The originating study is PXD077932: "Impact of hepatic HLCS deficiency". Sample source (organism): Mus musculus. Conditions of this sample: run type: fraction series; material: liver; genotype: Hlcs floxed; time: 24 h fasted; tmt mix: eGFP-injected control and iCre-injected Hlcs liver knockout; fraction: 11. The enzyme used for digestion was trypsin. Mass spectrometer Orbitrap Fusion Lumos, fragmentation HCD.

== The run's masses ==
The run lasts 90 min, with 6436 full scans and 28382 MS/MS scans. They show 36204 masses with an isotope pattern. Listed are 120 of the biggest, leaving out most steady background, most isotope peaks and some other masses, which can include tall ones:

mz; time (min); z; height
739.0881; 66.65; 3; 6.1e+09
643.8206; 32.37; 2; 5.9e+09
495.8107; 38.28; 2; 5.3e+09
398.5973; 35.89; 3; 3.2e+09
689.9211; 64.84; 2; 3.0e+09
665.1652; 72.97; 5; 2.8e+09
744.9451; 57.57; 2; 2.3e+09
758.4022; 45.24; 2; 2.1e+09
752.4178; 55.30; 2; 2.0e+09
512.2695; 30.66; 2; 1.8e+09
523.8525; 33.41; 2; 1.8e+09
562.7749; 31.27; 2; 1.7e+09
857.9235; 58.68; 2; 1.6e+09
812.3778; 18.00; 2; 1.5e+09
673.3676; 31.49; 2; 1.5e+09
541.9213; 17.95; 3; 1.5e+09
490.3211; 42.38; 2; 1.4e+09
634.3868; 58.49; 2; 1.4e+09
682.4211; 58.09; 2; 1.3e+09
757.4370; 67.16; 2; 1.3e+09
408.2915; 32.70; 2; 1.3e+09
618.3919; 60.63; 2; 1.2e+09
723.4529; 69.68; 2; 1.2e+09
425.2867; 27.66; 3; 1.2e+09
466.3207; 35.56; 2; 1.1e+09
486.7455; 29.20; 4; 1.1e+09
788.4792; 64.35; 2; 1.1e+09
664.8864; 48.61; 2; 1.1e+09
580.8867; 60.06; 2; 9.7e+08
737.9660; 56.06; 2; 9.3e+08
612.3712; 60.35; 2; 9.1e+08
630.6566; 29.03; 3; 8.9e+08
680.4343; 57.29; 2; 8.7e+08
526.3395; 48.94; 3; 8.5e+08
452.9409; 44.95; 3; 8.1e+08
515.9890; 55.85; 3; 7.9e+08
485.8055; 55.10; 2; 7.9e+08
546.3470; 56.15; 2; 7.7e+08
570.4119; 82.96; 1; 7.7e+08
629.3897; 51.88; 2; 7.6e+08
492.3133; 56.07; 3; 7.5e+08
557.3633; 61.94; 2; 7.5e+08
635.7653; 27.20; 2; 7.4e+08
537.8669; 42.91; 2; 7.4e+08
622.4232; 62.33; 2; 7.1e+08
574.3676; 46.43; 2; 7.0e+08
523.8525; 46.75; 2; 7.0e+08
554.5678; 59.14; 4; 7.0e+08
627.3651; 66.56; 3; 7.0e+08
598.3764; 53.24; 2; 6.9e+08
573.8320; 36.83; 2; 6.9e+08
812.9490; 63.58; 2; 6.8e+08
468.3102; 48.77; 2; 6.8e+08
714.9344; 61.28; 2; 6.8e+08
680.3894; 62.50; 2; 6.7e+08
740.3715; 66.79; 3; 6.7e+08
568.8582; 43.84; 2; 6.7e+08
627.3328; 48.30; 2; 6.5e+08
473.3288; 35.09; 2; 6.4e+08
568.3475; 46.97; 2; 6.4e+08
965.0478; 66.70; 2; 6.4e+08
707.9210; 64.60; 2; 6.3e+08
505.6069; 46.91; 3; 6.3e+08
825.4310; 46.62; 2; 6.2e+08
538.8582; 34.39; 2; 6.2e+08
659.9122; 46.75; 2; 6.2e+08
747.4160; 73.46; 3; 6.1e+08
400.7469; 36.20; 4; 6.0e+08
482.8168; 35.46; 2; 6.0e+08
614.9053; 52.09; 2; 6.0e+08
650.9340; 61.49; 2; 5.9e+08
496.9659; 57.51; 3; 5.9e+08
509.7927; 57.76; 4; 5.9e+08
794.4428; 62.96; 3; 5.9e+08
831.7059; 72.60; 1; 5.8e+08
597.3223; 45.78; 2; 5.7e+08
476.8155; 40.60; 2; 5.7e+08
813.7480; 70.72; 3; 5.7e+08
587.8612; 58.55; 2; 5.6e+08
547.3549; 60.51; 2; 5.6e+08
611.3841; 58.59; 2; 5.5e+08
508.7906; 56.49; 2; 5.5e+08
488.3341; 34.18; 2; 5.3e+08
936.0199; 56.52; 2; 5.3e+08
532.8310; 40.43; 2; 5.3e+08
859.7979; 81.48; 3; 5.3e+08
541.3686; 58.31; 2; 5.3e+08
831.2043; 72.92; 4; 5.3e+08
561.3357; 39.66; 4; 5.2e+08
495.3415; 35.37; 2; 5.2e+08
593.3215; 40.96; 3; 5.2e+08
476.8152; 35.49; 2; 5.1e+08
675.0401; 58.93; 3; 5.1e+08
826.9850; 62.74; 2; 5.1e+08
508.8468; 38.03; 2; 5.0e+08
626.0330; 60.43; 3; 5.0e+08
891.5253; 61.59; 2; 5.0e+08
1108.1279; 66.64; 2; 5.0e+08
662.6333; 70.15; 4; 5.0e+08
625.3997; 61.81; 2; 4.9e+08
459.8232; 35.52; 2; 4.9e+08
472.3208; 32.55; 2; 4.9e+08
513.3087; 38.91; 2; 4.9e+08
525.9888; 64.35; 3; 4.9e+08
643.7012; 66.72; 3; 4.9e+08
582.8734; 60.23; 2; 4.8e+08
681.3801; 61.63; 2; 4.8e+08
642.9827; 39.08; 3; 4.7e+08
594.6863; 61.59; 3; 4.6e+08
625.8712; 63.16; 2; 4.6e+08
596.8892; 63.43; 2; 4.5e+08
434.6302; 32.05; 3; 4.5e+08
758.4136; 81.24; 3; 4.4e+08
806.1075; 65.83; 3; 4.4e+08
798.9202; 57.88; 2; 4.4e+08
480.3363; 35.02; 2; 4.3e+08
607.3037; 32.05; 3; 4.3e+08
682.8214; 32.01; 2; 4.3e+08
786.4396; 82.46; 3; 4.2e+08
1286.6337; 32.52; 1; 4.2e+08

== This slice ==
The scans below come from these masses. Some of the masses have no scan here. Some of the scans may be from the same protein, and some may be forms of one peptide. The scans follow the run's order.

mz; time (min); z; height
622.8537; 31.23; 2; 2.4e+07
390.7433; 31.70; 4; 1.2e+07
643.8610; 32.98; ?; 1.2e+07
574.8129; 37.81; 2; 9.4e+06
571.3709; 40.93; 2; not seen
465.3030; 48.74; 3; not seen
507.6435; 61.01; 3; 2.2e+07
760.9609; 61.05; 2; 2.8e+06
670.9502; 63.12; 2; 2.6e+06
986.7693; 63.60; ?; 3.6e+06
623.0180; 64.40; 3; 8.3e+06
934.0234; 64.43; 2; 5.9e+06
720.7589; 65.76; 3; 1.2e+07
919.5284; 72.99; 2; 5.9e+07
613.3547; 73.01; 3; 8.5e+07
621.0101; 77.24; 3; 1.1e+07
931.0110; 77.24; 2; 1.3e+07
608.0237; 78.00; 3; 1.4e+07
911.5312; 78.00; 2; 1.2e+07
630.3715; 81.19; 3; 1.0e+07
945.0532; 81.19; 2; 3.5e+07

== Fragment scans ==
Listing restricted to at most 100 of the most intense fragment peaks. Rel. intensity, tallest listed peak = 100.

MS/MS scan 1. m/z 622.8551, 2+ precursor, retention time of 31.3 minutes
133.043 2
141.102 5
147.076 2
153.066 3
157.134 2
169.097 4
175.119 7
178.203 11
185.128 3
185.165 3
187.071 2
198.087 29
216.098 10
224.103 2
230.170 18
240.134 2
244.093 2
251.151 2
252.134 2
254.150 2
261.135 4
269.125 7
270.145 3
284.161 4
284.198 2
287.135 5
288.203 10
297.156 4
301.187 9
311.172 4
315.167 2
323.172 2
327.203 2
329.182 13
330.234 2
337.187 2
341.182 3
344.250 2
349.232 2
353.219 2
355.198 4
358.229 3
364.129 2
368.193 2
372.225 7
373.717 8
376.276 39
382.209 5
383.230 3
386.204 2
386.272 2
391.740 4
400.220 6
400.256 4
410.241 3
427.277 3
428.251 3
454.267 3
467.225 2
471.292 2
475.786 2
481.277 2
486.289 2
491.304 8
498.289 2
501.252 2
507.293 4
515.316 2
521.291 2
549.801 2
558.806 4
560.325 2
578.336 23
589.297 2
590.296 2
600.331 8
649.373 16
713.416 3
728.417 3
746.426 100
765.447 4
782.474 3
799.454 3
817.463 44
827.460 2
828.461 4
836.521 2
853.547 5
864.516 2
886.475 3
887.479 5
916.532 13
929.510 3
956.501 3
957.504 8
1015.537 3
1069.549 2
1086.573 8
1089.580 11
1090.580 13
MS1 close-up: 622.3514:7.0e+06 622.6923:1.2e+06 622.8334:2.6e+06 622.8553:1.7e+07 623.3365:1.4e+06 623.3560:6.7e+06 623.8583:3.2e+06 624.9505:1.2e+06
Best candidate: GSALVAPASDK(tmt)
Probability correct: 99%
Other possibilities: none
Source protein: Vitamin K-dependent gamma-carboxylase (Ggcx, Q9QYC7)
Explained peaks:
376.276 → y1
491.304 → y2
578.336 → y3
649.373 → y4
746.426 → y5
373.717 → y5^2+
817.463 → y6
916.532 → y7
515.316 → y8^2+
216.098 → b3
329.182 → b4
428.251 → b5
560.325 → y3-H2O
728.417 → y5-H2O
799.454 → y6-H2O
198.087 → b3-H2O
311.172 → b4-H2O
410.241 → b5-H2O
481.277 → b6-H2O
301.187 → a4
400.256 → a5
141.102 → internal AP-CO
157.134 → internal AL-CO
169.097 → internal AP
185.128 → internal AL
240.134 → internal APA
284.198 → internal ALV
230.170 → tag ion

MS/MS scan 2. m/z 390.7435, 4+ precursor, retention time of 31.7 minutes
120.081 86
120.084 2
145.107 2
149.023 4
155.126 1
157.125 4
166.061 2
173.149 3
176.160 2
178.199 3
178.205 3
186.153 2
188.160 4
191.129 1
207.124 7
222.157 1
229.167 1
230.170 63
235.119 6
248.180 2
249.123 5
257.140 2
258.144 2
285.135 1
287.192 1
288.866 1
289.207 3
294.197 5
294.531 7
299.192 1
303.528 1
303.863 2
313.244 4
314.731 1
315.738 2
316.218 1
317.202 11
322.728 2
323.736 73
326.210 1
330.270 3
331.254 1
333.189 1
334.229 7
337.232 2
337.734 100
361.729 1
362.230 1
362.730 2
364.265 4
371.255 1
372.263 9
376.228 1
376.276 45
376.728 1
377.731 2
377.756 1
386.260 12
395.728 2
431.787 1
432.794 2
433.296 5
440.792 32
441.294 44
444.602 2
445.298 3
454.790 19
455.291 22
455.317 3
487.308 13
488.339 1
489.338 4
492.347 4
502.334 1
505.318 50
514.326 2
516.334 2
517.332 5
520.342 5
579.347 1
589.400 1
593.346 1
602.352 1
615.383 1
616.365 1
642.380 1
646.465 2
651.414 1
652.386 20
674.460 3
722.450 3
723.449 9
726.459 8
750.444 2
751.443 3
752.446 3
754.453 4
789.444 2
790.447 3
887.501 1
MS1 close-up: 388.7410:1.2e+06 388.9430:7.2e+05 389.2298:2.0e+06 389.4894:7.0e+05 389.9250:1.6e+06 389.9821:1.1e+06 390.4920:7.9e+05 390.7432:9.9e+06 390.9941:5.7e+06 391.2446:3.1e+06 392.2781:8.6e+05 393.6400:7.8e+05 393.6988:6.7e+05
Best candidate: (tmt)-SK(tmt)PHFEK(tmt)
Probability correct: 99%
Other possibilities: none
Source protein: Kynurenine--oxoglutarate transaminase 3 (Kyat3, Q71RI9)
Explained peaks:
376.276 → y1
505.318 → y2
652.386 → y3
789.444 → y4
317.202 → b1
674.460 → b2
337.734 → b2^2+
386.260 → b3^2+
454.790 → b4^2+
303.528 → b4^3+
487.308 → y2-H2O
289.207 → a1
646.465 → a2
207.124 → internal PH-CO
235.119 → internal PH
257.140 → internal HF-CO
285.135 → internal HF
455.317 → internal K(tmt)P
120.081 → imm. F
230.170 → tag ion
455.291 → b4^2+ isotope

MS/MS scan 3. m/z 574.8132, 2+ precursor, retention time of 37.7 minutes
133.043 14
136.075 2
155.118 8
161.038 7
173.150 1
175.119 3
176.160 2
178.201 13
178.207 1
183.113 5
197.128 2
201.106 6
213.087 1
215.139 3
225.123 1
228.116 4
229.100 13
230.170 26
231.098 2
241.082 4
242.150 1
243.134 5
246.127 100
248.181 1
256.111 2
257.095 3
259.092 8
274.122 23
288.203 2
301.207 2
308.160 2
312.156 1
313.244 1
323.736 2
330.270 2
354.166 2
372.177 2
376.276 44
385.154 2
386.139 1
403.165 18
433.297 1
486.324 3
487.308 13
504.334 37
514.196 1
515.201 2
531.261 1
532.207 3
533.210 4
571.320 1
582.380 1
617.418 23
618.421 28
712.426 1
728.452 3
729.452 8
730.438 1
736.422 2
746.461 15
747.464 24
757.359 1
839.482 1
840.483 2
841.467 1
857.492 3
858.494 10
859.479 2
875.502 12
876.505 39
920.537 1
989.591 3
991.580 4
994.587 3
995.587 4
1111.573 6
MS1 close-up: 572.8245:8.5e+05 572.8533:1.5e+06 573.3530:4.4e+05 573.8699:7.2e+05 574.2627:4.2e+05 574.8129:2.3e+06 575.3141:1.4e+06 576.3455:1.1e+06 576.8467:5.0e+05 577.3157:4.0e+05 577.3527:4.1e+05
Best candidate: C(cam)LEELQK(tmt)
Probability correct: 99%
Other possibilities: none
Source protein: Proteasome subunit beta type-2 (Psmb2, Q9R1P3)
Explained peaks:
376.276 → y1
504.334 → y2
617.418 → y3
746.461 → y4
875.502 → y5
274.122 → b2
403.165 → b3
532.207 → b4
486.324 → y2-H2O
487.308 → y2-NH3
728.452 → y4-H2O
857.492 → y5-H2O
256.111 → b2-H2O
385.154 → b3-H2O
514.196 → b4-H2O
133.043 → a1
246.127 → a2
215.139 → internal LE-CO
225.123 → internal LE-H2O
231.098 → internal EE-CO
241.082 → internal EE-H2O
242.150 → internal LQ
243.134 → internal LE
259.092 → internal EE
354.166 → internal LEE-H2O
372.177 → internal LEE
230.170 → tag ion

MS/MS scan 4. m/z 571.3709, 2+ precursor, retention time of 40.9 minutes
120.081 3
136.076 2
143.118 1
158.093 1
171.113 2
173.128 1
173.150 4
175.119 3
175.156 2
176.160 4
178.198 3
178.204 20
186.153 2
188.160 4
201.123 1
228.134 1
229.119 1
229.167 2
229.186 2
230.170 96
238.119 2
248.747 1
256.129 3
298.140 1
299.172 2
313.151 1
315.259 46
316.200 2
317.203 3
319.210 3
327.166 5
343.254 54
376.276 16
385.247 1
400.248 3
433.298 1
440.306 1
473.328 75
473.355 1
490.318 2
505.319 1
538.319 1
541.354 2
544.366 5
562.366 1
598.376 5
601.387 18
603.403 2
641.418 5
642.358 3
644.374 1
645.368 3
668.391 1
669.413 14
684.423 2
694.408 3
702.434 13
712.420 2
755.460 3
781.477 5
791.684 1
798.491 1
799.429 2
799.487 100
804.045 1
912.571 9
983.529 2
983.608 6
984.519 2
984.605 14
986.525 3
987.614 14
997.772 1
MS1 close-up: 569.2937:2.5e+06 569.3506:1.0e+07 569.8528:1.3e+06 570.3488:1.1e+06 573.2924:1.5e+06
Best candidate: (tmt)-LPTGAPK(tmt)
Probability correct: 99%
Other possibilities: none
Source protein: Cytoskeleton-associated protein 5 (Ckap5, A2AGT5)
Explained peaks:
376.276 → y1
473.328 → y2
544.366 → y3
601.387 → y4
702.434 → y5
799.487 → y6
400.248 → y6^2+
343.254 → b1
440.306 → b2
541.354 → b3
598.376 → b4
669.413 → b5
684.423 → y5-H2O
781.477 → y6-H2O
315.259 → a1
641.418 → a5
562.366 → p-H2O^2+
238.119 → internal PTG-H2O
256.129 → internal PTG
327.166 → internal PTGA
230.170 → tag ion

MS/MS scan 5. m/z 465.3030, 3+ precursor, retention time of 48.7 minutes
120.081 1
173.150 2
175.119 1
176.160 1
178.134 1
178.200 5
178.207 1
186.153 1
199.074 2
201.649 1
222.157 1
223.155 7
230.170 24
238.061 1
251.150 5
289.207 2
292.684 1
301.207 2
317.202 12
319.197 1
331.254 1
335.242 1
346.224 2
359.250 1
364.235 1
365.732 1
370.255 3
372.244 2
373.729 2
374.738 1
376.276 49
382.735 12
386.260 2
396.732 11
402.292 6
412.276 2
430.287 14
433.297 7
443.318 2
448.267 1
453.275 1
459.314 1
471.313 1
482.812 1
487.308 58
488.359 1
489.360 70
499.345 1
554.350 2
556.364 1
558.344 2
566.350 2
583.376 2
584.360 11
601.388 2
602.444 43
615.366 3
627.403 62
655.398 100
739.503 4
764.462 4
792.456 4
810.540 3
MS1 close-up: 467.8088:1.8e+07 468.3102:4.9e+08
Best candidate: (tmt)-SIGPAHLIK(tmt)
Probability correct: 99%
Other possibilities: none
Source protein: Kynurenine--oxoglutarate transaminase 3 (Kyat3, Q71RI9)
Explained peaks:
376.276 → y1
489.360 → y2
602.444 → y3
739.503 → y4
370.255 → y4^2+
810.540 → y5
482.812 → y7^2+
317.202 → b1
430.287 → b2
487.308 → b3
584.360 → b4
655.398 → b5
792.456 → b6
396.732 → b6^2+
453.275 → b7^2+
359.250 → y1-NH3
412.276 → b2-H2O
566.350 → b4-H2O
289.207 → a1
402.292 → a2
459.314 → a3
556.364 → a4
627.403 → a5
764.462 → a6
223.155 → internal HL-CO
251.150 → internal HL
364.235 → internal HLI
230.170 → tag ion

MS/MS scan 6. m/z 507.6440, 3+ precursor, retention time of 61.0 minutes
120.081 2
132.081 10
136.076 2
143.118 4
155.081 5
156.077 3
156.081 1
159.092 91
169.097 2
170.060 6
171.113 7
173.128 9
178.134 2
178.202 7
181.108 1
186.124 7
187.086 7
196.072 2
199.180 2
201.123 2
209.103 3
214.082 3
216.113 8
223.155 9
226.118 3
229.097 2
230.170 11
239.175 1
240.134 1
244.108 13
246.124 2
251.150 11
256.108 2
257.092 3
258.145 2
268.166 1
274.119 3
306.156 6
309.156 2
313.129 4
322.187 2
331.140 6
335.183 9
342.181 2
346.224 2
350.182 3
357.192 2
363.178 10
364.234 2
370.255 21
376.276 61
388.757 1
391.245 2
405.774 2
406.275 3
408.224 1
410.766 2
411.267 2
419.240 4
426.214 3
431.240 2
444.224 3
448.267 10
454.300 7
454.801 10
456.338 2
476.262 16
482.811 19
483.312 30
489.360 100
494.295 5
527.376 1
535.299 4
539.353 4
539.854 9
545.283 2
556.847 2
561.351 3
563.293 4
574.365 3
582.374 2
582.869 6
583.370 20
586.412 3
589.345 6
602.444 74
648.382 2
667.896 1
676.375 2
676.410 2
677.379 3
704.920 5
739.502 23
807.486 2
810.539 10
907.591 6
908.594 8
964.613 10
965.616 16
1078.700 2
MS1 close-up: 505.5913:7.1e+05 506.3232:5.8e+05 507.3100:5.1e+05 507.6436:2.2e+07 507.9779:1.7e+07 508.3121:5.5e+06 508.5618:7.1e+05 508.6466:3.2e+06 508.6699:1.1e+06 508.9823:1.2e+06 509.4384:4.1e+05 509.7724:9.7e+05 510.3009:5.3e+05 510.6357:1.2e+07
Relative to scan 5, this peptide measures about 127.02 Da heavier. Shared peaks include that scan's y1, y2, y3, y4, y4^2+, y5 and y7^2+. Moved by the same mass: that scan's b1 to 444.224 (b4 here).
Best candidate: LGWSIGPAHLIK(tmt)
Probability correct: 99%
Other possibilities: none
Source protein: Kynurenine--oxoglutarate transaminase 3 (Kyat3, Q71RI9)
Explained peaks:
376.276 → y1
489.360 → y2
602.444 → y3
739.502 → y4
370.255 → y4^2+
810.539 → y5
405.774 → y5^2+
907.591 → y6
454.300 → y6^2+
964.613 → y7
482.811 → y7^2+
539.353 → y8^2+
582.869 → y9^2+
171.113 → b2
357.192 → b3
444.224 → b4
426.214 → b4-H2O
143.118 → a2
155.081 → internal GP
169.097 → internal PA
173.128 → internal SI-CO
181.108 → internal AH-CO
201.123 → internal SI
209.103 → internal AH
216.113 → internal GW-CO
223.155 → internal HL-CO
226.118 → internal GPA
240.134 → internal SIG-H2O
244.108 → internal GW
246.124 → internal WS-CO
251.150 → internal HL
256.108 → internal WS-H2O
258.145 → internal SIG
268.166 → internal IGP
274.119 → internal WS
306.156 → internal PAH
313.129 → internal GWS-H2O
322.187 → internal AHL
331.140 → internal GWS
363.178 → internal GPAH
364.234 → internal HLI
419.240 → internal PAHL
159.092 → imm. W
230.170 → tag ion

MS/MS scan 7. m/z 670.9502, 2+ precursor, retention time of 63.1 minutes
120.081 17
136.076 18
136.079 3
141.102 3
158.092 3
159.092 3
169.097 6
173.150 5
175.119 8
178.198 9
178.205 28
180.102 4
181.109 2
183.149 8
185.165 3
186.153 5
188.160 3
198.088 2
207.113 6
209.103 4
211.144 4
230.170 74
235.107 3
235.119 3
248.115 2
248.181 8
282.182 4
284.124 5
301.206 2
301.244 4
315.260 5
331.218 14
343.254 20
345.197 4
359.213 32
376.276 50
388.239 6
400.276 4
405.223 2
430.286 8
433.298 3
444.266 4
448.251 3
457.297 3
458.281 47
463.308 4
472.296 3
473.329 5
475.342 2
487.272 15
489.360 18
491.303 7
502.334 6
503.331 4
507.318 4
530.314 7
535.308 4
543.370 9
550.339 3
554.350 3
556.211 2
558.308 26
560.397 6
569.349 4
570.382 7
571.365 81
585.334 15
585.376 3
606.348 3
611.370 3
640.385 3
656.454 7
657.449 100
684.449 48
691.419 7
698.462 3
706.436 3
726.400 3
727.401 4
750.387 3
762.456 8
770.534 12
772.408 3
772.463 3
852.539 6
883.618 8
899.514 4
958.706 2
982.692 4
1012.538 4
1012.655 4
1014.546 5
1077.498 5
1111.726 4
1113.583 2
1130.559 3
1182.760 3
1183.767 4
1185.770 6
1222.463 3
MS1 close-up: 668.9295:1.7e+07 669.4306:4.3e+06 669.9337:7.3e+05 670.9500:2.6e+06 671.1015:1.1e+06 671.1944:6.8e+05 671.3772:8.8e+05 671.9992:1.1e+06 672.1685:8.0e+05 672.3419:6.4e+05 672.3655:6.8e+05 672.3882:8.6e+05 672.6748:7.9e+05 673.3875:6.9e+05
Best candidate: (tmt)-EVLIPALK(tmt)
Probability correct: 99%
Other possibilities: none
Source protein: 2-oxoglutarate dehydrogenase complex component E1 (Ogdh, Q60597)
Explained peaks:
376.276 → y1
489.360 → y2
560.397 → y3
657.449 → y4
770.534 → y5
883.618 → y6
982.692 → y7
359.213 → b1
458.281 → b2
571.365 → b3
684.449 → b4
852.539 → b6
331.218 → a1
430.286 → a2
543.370 → a3
656.454 → a4
141.102 → internal PA-CO
169.097 → internal PA
183.149 → internal IP-CO
211.144 → internal IP
282.182 → internal IPA
230.170 → tag ion

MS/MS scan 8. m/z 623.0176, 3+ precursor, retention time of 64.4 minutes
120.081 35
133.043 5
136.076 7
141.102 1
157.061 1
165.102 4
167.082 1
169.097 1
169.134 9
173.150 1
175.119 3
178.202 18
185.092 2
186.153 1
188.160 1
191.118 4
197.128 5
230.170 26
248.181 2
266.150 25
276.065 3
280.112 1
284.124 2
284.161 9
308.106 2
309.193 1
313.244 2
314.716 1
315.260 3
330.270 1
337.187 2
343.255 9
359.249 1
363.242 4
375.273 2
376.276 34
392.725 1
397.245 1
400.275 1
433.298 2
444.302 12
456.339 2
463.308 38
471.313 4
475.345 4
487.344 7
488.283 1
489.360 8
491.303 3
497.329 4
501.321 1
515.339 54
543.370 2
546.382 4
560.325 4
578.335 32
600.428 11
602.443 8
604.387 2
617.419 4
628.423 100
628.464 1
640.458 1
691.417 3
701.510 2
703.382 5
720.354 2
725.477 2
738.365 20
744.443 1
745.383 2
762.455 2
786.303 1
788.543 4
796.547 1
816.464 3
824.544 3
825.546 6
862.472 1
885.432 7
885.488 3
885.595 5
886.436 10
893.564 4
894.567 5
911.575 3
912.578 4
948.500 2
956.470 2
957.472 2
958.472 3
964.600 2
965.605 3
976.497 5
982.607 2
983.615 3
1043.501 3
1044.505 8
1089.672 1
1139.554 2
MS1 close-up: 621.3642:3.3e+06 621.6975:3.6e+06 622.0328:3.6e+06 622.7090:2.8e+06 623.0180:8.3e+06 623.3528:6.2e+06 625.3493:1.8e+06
Best candidate: (tmt)-LTAIPVSAFC(cam)DSK(tmt)
Probability correct: 99%
Other possibilities: none
Source protein: Kynurenine--oxoglutarate transaminase 3 (Kyat3, Q71RI9)
Explained peaks:
376.276 → y1
463.308 → y2
578.335 → y3
738.365 → y4
885.432 → y5
956.470 → y6
1043.501 → y7
343.255 → b1
444.302 → b2
515.339 → b3
628.423 → b4
725.477 → b5
824.544 → b6
911.575 → b7
982.607 → b8
359.249 → y1-NH3
560.325 → y3-H2O
720.354 → y4-H2O
497.329 → b3-H2O
893.564 → b7-H2O
964.600 → b8-H2O
315.260 → a1
487.344 → a3
600.428 → a4
796.547 → a6
169.134 → internal PV-CO
197.128 → internal PV
266.150 → internal PVS-H2O
276.065 → internal C(cam)D
280.112 → internal FC(cam)-CO
284.161 → internal PVS
308.106 → internal FC(cam)
397.245 → internal IPVS
120.081 → imm. F
133.043 → imm. C(cam)
230.170 → tag ion
894.567 → b7-H2O isotope
965.605 → b8-H2O isotope

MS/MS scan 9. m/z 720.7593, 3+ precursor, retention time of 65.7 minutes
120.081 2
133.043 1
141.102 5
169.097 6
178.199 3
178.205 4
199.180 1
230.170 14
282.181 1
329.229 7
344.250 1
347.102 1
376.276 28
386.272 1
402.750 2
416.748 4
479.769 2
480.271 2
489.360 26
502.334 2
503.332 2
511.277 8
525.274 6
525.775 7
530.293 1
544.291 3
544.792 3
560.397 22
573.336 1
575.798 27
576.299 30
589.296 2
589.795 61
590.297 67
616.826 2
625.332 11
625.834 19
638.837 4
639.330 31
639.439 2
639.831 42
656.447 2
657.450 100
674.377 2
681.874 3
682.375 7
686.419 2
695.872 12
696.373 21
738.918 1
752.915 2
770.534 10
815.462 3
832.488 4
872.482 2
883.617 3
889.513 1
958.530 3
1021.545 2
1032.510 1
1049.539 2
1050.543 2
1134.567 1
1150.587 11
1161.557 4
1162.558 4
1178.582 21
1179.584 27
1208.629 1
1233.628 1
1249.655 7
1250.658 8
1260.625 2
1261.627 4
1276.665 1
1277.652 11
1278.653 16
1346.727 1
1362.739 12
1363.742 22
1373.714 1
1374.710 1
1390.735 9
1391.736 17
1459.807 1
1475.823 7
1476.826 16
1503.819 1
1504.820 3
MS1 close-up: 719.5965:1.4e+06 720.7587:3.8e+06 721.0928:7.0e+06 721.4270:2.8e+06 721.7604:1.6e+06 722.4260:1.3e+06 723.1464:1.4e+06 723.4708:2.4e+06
Against scan 7, the neutral mass is about 819.37 Da heavier. Shared peaks include scan 7's y1, y2, y3, y4, y5 and y6. Moved by the same mass: that scan's b1 to 1178.582 (b8 here), b2 to 1277.652 (b9 here), b3 to 1390.735 (b10 here), b4 to 1503.819 (b11 here).
Best candidate: (tmt)-RFGLEGC(cam)EVLIPALK(tmt)
Probability correct: 99%
Other possibilities: none
Source protein: 2-oxoglutarate dehydrogenase complex component E1 (Ogdh, Q60597)
Explained peaks:
376.276 → y1
489.360 → y2
560.397 → y3
657.450 → y4
329.229 → y4^2+
770.534 → y5
883.617 → y6
386.272 → b1
832.488 → b5
416.748 → b5^2+
889.513 → b6
1049.539 → b7
525.274 → b7^2+
1178.582 → b8
589.795 → b8^2+
1277.652 → b9
639.330 → b9^2+
1390.735 → b10
695.872 → b10^2+
1503.819 → b11
639.439 → y4-H2O
573.336 → b3-NH3
686.419 → b4-NH3
815.462 → b5-NH3
872.482 → b6-NH3
1032.510 → b7-NH3
1161.557 → b8-NH3
1260.625 → b9-NH3
1373.714 → b10-NH3
1021.545 → a7
1150.587 → a8
1249.655 → a9
1362.739 → a10
1475.823 → a11
141.102 → internal PA-CO
169.097 → internal PA
282.181 → internal IPA
347.102 → internal EGC(cam)
120.081 → imm. F
133.043 → imm. C(cam)
230.170 → tag ion
525.775 → b7^2+ isotope
590.297 → b8^2+ isotope
639.831 → b9^2+ isotope
696.373 → b10^2+ isotope
1050.543 → b7 isotope
1162.558 → b8-NH3 isotope
1179.584 → b8 isotope
1250.658 → a9 isotope
1278.653 → b9 isotope
1374.710 → b10-NH3 isotope

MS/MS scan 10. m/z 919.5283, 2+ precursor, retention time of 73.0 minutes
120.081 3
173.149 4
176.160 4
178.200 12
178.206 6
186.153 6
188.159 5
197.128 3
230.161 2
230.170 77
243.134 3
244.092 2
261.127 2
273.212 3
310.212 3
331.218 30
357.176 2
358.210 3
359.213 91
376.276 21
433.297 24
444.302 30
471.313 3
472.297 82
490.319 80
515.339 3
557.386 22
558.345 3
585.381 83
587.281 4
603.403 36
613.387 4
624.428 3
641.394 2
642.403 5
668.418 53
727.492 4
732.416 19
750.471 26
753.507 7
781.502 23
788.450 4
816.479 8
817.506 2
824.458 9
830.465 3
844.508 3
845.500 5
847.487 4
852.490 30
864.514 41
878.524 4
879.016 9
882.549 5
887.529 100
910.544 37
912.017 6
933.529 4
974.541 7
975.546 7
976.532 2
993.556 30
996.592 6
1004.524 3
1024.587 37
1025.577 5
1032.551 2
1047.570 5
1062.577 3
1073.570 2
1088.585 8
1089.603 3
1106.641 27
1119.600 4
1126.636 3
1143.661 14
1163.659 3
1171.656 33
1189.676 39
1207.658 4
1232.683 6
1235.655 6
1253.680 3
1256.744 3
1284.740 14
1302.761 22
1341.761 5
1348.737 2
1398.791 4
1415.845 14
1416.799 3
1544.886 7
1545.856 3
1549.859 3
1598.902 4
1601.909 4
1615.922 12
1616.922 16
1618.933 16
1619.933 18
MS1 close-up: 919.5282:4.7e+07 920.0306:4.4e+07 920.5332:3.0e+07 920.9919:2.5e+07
Best candidate: (tmt)-ELLM(ox)LENFIGGK(tmt)
Probability correct: 99%
Other possibilities: none
Source protein: 2-aminomuconic semialdehyde dehydrogenase (Aldh8a1, Q8BH00)
Explained peaks:
376.276 → y1
433.297 → y2
490.319 → y3
603.403 → y4
750.471 → y5
864.514 → y6
993.556 → y7
1106.641 → y8
1253.680 → y9
359.213 → b1
472.297 → b2
585.381 → b3
732.416 → b4
845.500 → b5
974.541 → b6
1088.585 → b7
1235.655 → b8
1348.737 → b9
847.487 → y6-NH3
975.546 → y7-H2O
976.532 → y7-NH3
1189.676 → y9-CH4SO
1302.761 → y10-CH4SO
1415.845 → y11-CH4SO
668.418 → b4-CH4SO
781.502 → b5-CH4SO
910.544 → b6-CH4SO
1024.587 → b7-CH4SO
1171.656 → b8-CH4SO
1284.740 → b9-CH4SO
1341.761 → b10-CH4SO
1398.791 → b11-CH4SO
331.218 → a1
444.302 → a2
557.386 → a3
817.506 → a5
1207.658 → a8
887.529 → p-CH4SO^2+
243.134 → internal LE
244.092 → internal EN
261.127 → internal LM(ox)
357.176 → internal LEN
120.081 → imm. F
230.170 → tag ion

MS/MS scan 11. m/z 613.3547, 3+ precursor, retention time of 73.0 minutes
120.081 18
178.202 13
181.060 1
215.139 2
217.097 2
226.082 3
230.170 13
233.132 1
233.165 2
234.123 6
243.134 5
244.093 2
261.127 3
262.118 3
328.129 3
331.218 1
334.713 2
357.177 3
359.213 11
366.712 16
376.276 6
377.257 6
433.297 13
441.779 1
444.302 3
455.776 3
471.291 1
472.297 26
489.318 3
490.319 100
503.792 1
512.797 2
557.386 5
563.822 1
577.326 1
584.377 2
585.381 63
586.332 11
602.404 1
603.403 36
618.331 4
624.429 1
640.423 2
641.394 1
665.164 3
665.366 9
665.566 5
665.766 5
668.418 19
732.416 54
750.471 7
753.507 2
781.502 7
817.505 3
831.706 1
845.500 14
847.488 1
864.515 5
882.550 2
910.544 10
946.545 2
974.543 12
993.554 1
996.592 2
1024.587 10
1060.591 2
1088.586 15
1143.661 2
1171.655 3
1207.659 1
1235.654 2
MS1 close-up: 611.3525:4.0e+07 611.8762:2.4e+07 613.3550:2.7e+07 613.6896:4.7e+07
The same neutral mass as scan 10, in a different charge state and at about the same time. Recurring here: that scan's b8, y1, y2, y3, y4, y5, y6 and y7.
Best candidate: (tmt)-ELLM(ox)LENFIGGK(tmt)
Probability correct: 99%
Other possibilities: none
Source protein: 2-aminomuconic semialdehyde dehydrogenase (Aldh8a1, Q8BH00)
Explained peaks:
376.276 → y1
433.297 → y2
490.319 → y3
603.403 → y4
750.471 → y5
864.515 → y6
993.554 → y7
359.213 → b1
472.297 → b2
585.381 → b3
732.416 → b4
845.500 → b5
974.543 → b6
1088.586 → b7
1235.654 → b8
847.488 → y6-NH3
618.331 → y9-H2O^2+
668.418 → b4-CH4SO
781.502 → b5-CH4SO
910.544 → b6-CH4SO
1024.587 → b7-CH4SO
1171.655 → b8-CH4SO
331.218 → a1
444.302 → a2
557.386 → a3
817.505 → a5
946.545 → a6
1060.591 → a7
1207.659 → a8
215.139 → internal LE-CO
226.082 → internal EN-H2O
233.132 → internal LM(ox)-CO
234.123 → internal NF-CO
243.134 → internal LE
244.093 → internal EN
261.127 → internal LM(ox)
262.118 → internal NF
357.177 → internal LEN
120.081 → imm. F
230.170 → tag ion

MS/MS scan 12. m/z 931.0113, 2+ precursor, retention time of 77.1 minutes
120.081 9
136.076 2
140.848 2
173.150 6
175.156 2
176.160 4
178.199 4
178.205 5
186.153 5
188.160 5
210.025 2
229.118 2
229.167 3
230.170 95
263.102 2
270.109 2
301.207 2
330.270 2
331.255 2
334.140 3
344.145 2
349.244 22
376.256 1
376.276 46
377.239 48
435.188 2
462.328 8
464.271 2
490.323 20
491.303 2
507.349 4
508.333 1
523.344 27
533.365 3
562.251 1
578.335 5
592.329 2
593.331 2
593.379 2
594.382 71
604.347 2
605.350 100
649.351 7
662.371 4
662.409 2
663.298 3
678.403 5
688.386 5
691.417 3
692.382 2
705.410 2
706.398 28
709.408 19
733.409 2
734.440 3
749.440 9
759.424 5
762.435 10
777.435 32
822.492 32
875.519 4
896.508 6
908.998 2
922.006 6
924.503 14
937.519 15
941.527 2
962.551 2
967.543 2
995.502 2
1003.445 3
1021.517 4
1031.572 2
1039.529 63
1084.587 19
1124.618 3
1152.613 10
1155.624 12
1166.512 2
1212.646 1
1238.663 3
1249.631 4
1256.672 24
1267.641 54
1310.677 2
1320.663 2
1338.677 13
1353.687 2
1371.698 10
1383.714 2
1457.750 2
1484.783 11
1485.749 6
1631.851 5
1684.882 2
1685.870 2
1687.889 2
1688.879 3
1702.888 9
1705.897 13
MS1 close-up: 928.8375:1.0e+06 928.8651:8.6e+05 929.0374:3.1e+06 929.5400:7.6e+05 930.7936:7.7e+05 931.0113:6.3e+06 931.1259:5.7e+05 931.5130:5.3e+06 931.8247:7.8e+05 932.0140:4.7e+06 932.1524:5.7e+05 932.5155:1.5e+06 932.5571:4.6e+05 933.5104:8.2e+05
Best candidate: (tmt)-FLDTAFDLDAFK(tmt)
Probability correct: 99%
Other possibilities: none
Source protein: 2-oxoglutarate dehydrogenase complex component E1 (Ogdh, Q60597)
Explained peaks:
376.276 → y1
523.344 → y2
594.382 → y3
709.408 → y4
822.492 → y5
937.519 → y6
1084.587 → y7
1155.624 → y8
1256.672 → y9
1371.698 → y10
1484.783 → y11
377.239 → b1
490.323 → b2
605.350 → b3
706.398 → b4
777.435 → b5
924.503 → b6
1039.529 → b7
1152.613 → b8
1267.641 → b9
1338.677 → b10
1485.749 → b11
692.382 → y4-NH3
1238.663 → y9-H2O
1353.687 → y10-H2O
688.386 → b4-H2O
759.424 → b5-H2O
1021.517 → b7-H2O
1249.631 → b9-H2O
1320.663 → b10-H2O
349.244 → a1
462.328 → a2
678.403 → a4
749.440 → a5
896.508 → a6
1124.618 → a8
1310.677 → a10
1457.750 → a11
922.006 → p-H2O^2+
229.118 → internal LD
263.102 → internal FD
334.140 → internal AFD
344.145 → internal DLD
435.188 → internal DTAF
120.081 → imm. F
230.170 → tag ion

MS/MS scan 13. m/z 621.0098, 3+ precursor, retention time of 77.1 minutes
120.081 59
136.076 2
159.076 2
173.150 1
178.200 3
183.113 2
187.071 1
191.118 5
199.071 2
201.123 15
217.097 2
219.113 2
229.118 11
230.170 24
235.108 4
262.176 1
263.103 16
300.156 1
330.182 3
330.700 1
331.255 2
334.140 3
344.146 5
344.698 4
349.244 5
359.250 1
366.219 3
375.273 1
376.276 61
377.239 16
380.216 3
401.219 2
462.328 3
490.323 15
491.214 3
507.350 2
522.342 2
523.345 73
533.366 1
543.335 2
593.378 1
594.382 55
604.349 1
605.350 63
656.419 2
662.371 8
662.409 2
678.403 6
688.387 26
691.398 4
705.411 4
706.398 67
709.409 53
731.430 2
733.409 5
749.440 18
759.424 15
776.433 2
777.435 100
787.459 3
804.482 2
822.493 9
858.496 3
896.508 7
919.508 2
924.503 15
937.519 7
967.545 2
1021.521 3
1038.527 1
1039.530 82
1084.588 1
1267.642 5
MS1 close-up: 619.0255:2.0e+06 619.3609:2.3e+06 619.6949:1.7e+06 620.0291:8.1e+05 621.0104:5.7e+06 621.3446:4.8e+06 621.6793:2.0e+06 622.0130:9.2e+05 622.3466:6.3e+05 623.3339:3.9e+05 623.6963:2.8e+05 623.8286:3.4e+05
Same neutral mass as scan 12, in a different charge state and at about the same time. Recurring here: scan 12's b9, y1, y2, y3, y4, y5, y6 and y7.
Best candidate: (tmt)-FLDTAFDLDAFK(tmt)
Probability correct: 99%
Other possibilities: none
Source protein: 2-oxoglutarate dehydrogenase complex component E1 (Ogdh, Q60597)
Explained peaks:
376.276 → y1
523.345 → y2
262.176 → y2^2+
594.382 → y3
709.409 → y4
822.493 → y5
937.519 → y6
1084.588 → y7
377.239 → b1
490.323 → b2
605.350 → b3
706.398 → b4
777.435 → b5
924.503 → b6
1039.530 → b7
1267.642 → b9
359.250 → y1-NH3
691.398 → y4-H2O
804.482 → y5-H2O
919.508 → y6-H2O
688.387 → b4-H2O
759.424 → b5-H2O
1021.521 → b7-H2O
349.244 → a1
462.328 → a2
678.403 → a4
749.440 → a5
896.508 → a6
159.076 → internal DA-CO
187.071 → internal DA
191.118 → internal AF-CO
201.123 → internal LD-CO
219.113 → internal AF
229.118 → internal LD
235.108 → internal FD-CO
263.103 → internal FD
300.156 → internal LDA
334.140 → internal AFD
344.146 → internal DLD
491.214 → internal FDLD
120.081 → imm. F
230.170 → tag ion

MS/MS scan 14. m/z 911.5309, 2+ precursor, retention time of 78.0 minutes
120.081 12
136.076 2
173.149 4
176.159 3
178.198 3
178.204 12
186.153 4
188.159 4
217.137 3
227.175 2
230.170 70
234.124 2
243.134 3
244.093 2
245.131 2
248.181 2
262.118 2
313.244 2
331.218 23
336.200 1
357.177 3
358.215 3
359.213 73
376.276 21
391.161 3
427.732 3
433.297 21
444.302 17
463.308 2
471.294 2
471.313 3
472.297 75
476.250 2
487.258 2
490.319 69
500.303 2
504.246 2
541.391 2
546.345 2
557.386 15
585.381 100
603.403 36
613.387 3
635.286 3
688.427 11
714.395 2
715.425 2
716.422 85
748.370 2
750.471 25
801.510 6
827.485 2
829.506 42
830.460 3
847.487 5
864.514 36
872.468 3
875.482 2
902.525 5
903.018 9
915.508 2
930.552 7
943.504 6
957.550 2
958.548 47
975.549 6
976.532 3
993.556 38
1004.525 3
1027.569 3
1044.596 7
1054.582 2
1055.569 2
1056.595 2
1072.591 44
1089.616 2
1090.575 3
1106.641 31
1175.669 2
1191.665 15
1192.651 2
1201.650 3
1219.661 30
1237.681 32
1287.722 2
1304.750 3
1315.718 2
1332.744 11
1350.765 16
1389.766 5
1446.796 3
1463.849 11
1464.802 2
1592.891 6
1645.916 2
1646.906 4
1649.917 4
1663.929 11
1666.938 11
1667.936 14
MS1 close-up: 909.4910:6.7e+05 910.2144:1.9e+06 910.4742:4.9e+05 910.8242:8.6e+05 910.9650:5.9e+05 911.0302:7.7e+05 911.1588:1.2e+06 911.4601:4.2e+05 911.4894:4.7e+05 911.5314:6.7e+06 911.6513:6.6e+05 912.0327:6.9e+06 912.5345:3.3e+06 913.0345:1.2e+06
Relative to scan 10, the neutral mass is about 15.99 Da lighter. The peaks in common include scan 10's y1, y2, y3, y4, y5, y6, y7 and y8. Moved by the same mass: scan 10's b4 to 716.422, b5 to 829.506, b6 to 958.548, b7 to 1072.591, b8 to 1219.661.
Best candidate: (tmt)-ELLMLENFIGGK(tmt)
Probability correct: 99%
Other possibilities: none
Source protein: 2-aminomuconic semialdehyde dehydrogenase (Aldh8a1, Q8BH00)
Explained peaks:
376.276 → y1
433.297 → y2
490.319 → y3
603.403 → y4
750.471 → y5
864.514 → y6
993.556 → y7
1106.641 → y8
1237.681 → y9
1350.765 → y10
1463.849 → y11
359.213 → b1
472.297 → b2
585.381 → b3
716.422 → b4
829.506 → b5
958.548 → b6
1072.591 → b7
1219.661 → b8
1332.744 → b9
1389.766 → b10
1446.796 → b11
847.487 → y6-NH3
975.549 → y7-H2O
976.532 → y7-NH3
1089.616 → y8-NH3
1054.582 → b7-H2O
1055.569 → b7-NH3
1201.650 → b8-H2O
1315.718 → b9-NH3
331.218 → a1
444.302 → a2
557.386 → a3
688.427 → a4
801.510 → a5
930.552 → a6
1044.596 → a7
1191.665 → a8
1304.750 → a9
902.525 → p-H2O^2+
903.018 → p-NH3^2+
217.137 → internal LM-CO
227.175 → internal LL
234.124 → internal NF-CO
243.134 → internal LE
244.093 → internal EN
245.131 → internal LM
262.118 → internal NF
357.177 → internal LEN
358.215 → internal LLM
391.161 → internal ENF
487.258 → internal LMLE
504.246 → internal LENF
120.081 → imm. F
230.170 → tag ion

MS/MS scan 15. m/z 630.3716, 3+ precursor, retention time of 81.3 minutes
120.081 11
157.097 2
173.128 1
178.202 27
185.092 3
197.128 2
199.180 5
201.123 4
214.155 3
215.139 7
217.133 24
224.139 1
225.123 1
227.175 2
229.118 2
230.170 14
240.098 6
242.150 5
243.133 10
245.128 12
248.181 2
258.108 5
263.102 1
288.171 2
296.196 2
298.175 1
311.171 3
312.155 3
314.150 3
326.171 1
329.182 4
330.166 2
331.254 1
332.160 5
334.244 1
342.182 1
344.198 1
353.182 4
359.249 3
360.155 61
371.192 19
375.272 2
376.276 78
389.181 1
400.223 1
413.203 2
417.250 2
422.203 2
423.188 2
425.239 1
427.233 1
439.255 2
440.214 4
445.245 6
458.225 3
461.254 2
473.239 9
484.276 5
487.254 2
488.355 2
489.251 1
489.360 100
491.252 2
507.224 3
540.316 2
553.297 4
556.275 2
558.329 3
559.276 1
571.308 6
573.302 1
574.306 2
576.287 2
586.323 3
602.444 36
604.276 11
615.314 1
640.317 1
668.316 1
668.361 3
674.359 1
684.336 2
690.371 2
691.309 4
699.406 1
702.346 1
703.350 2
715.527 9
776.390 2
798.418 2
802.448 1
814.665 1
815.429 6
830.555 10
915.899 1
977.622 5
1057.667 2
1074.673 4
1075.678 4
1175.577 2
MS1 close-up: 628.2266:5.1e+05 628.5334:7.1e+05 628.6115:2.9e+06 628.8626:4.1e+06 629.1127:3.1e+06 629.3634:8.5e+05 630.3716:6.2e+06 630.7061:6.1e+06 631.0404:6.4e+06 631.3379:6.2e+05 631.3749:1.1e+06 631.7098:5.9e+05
Best candidate: IEQLSPFPFDLLLK(tmt)
Probability correct: 99%
Other possibilities: none
Source protein: 2-oxoglutarate dehydrogenase complex component E1 (Ogdh, Q60597)
Explained peaks:
376.276 → y1
489.360 → y2
602.444 → y3
715.527 → y4
830.555 → y5
977.622 → y6
1074.673 → y7
243.133 → b2
371.192 → b3
484.276 → b4
571.308 → b5
668.361 → b6
815.429 → b7
359.249 → y1-NH3
225.123 → b2-H2O
353.182 → b3-H2O
553.297 → b5-H2O
215.139 → a2
157.097 → internal SP-CO
173.128 → internal LS-CO
185.092 → internal SP
199.180 → internal LL-CO
201.123 → internal LS
214.155 → internal QL-CO
217.133 → internal PF-CO
227.175 → internal LL
229.118 → internal DL
240.098 → internal EQ-H2O
242.150 → internal QL
245.128 → internal PF
258.108 → internal EQ
263.102 → internal FD
298.175 → internal LSP
311.171 → internal QLS-H2O
314.150 → internal SPF-H2O
329.182 → internal QLS
332.160 → internal SPF
342.182 → internal PFP
360.155 → internal PFD
445.245 → internal LSPF
458.225 → internal EQLS
473.239 → internal PFDL
489.251 → internal PFPF
507.224 → internal FPFD
586.323 → internal PFDLL
604.276 → internal PFPFD
699.406 → internal PFDLLL
120.081 → imm. F
230.170 → tag ion
1075.678 → y7 isotope

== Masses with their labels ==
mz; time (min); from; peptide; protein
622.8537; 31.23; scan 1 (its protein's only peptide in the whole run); GSALVAPASDK(tmt); Ggcx (rests on one peptide)
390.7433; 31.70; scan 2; (tmt)-SK(tmt)PHFEK(tmt); Kyat3
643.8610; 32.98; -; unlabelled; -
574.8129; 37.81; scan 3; C(cam)LEELQK(tmt); Psmb2
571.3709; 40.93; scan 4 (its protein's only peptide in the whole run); (tmt)-LPTGAPK(tmt); Ckap5 (rests on one peptide)
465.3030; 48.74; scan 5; (tmt)-SIGPAHLIK(tmt); Kyat3
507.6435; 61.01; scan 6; LGWSIGPAHLIK(tmt); Kyat3
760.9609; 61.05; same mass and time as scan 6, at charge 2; LGWSIGPAHLIK(tmt); Kyat3
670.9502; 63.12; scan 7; (tmt)-EVLIPALK(tmt); Ogdh
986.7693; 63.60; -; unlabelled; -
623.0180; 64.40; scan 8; (tmt)-LTAIPVSAFC(cam)DSK(tmt); Kyat3
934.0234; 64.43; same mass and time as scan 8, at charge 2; (tmt)-LTAIPVSAFC(cam)DSK(tmt); Kyat3
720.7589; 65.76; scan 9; (tmt)-RFGLEGC(cam)EVLIPALK(tmt); Ogdh
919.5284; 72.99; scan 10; (tmt)-ELLM(ox)LENFIGGK(tmt); Aldh8a1
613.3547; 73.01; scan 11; (tmt)-ELLM(ox)LENFIGGK(tmt); Aldh8a1
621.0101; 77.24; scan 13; (tmt)-FLDTAFDLDAFK(tmt); Ogdh
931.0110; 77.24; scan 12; (tmt)-FLDTAFDLDAFK(tmt); Ogdh
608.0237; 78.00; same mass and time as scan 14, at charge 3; (tmt)-ELLMLENFIGGK(tmt); Aldh8a1
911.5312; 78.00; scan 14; (tmt)-ELLMLENFIGGK(tmt); Aldh8a1
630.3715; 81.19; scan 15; IEQLSPFPFDLLLK(tmt); Ogdh
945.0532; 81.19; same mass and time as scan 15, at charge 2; IEQLSPFPFDLLLK(tmt); Ogdh

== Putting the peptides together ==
- Scans 2, 5, 6 and 8: 4 peptides of Kynurenine--oxoglutarate transaminase 3 (Kyat3, Q71RI9). These scans cover residues 290-301 and 408-427 of its 455 residues.
- Scans 7, 9, 12, 13 and 15: 4 peptides of 2-oxoglutarate dehydrogenase complex component E1 (Ogdh, Q60597). These scans cover residues 277-291, 930-943 and 1009-1020 of its 1023 residues.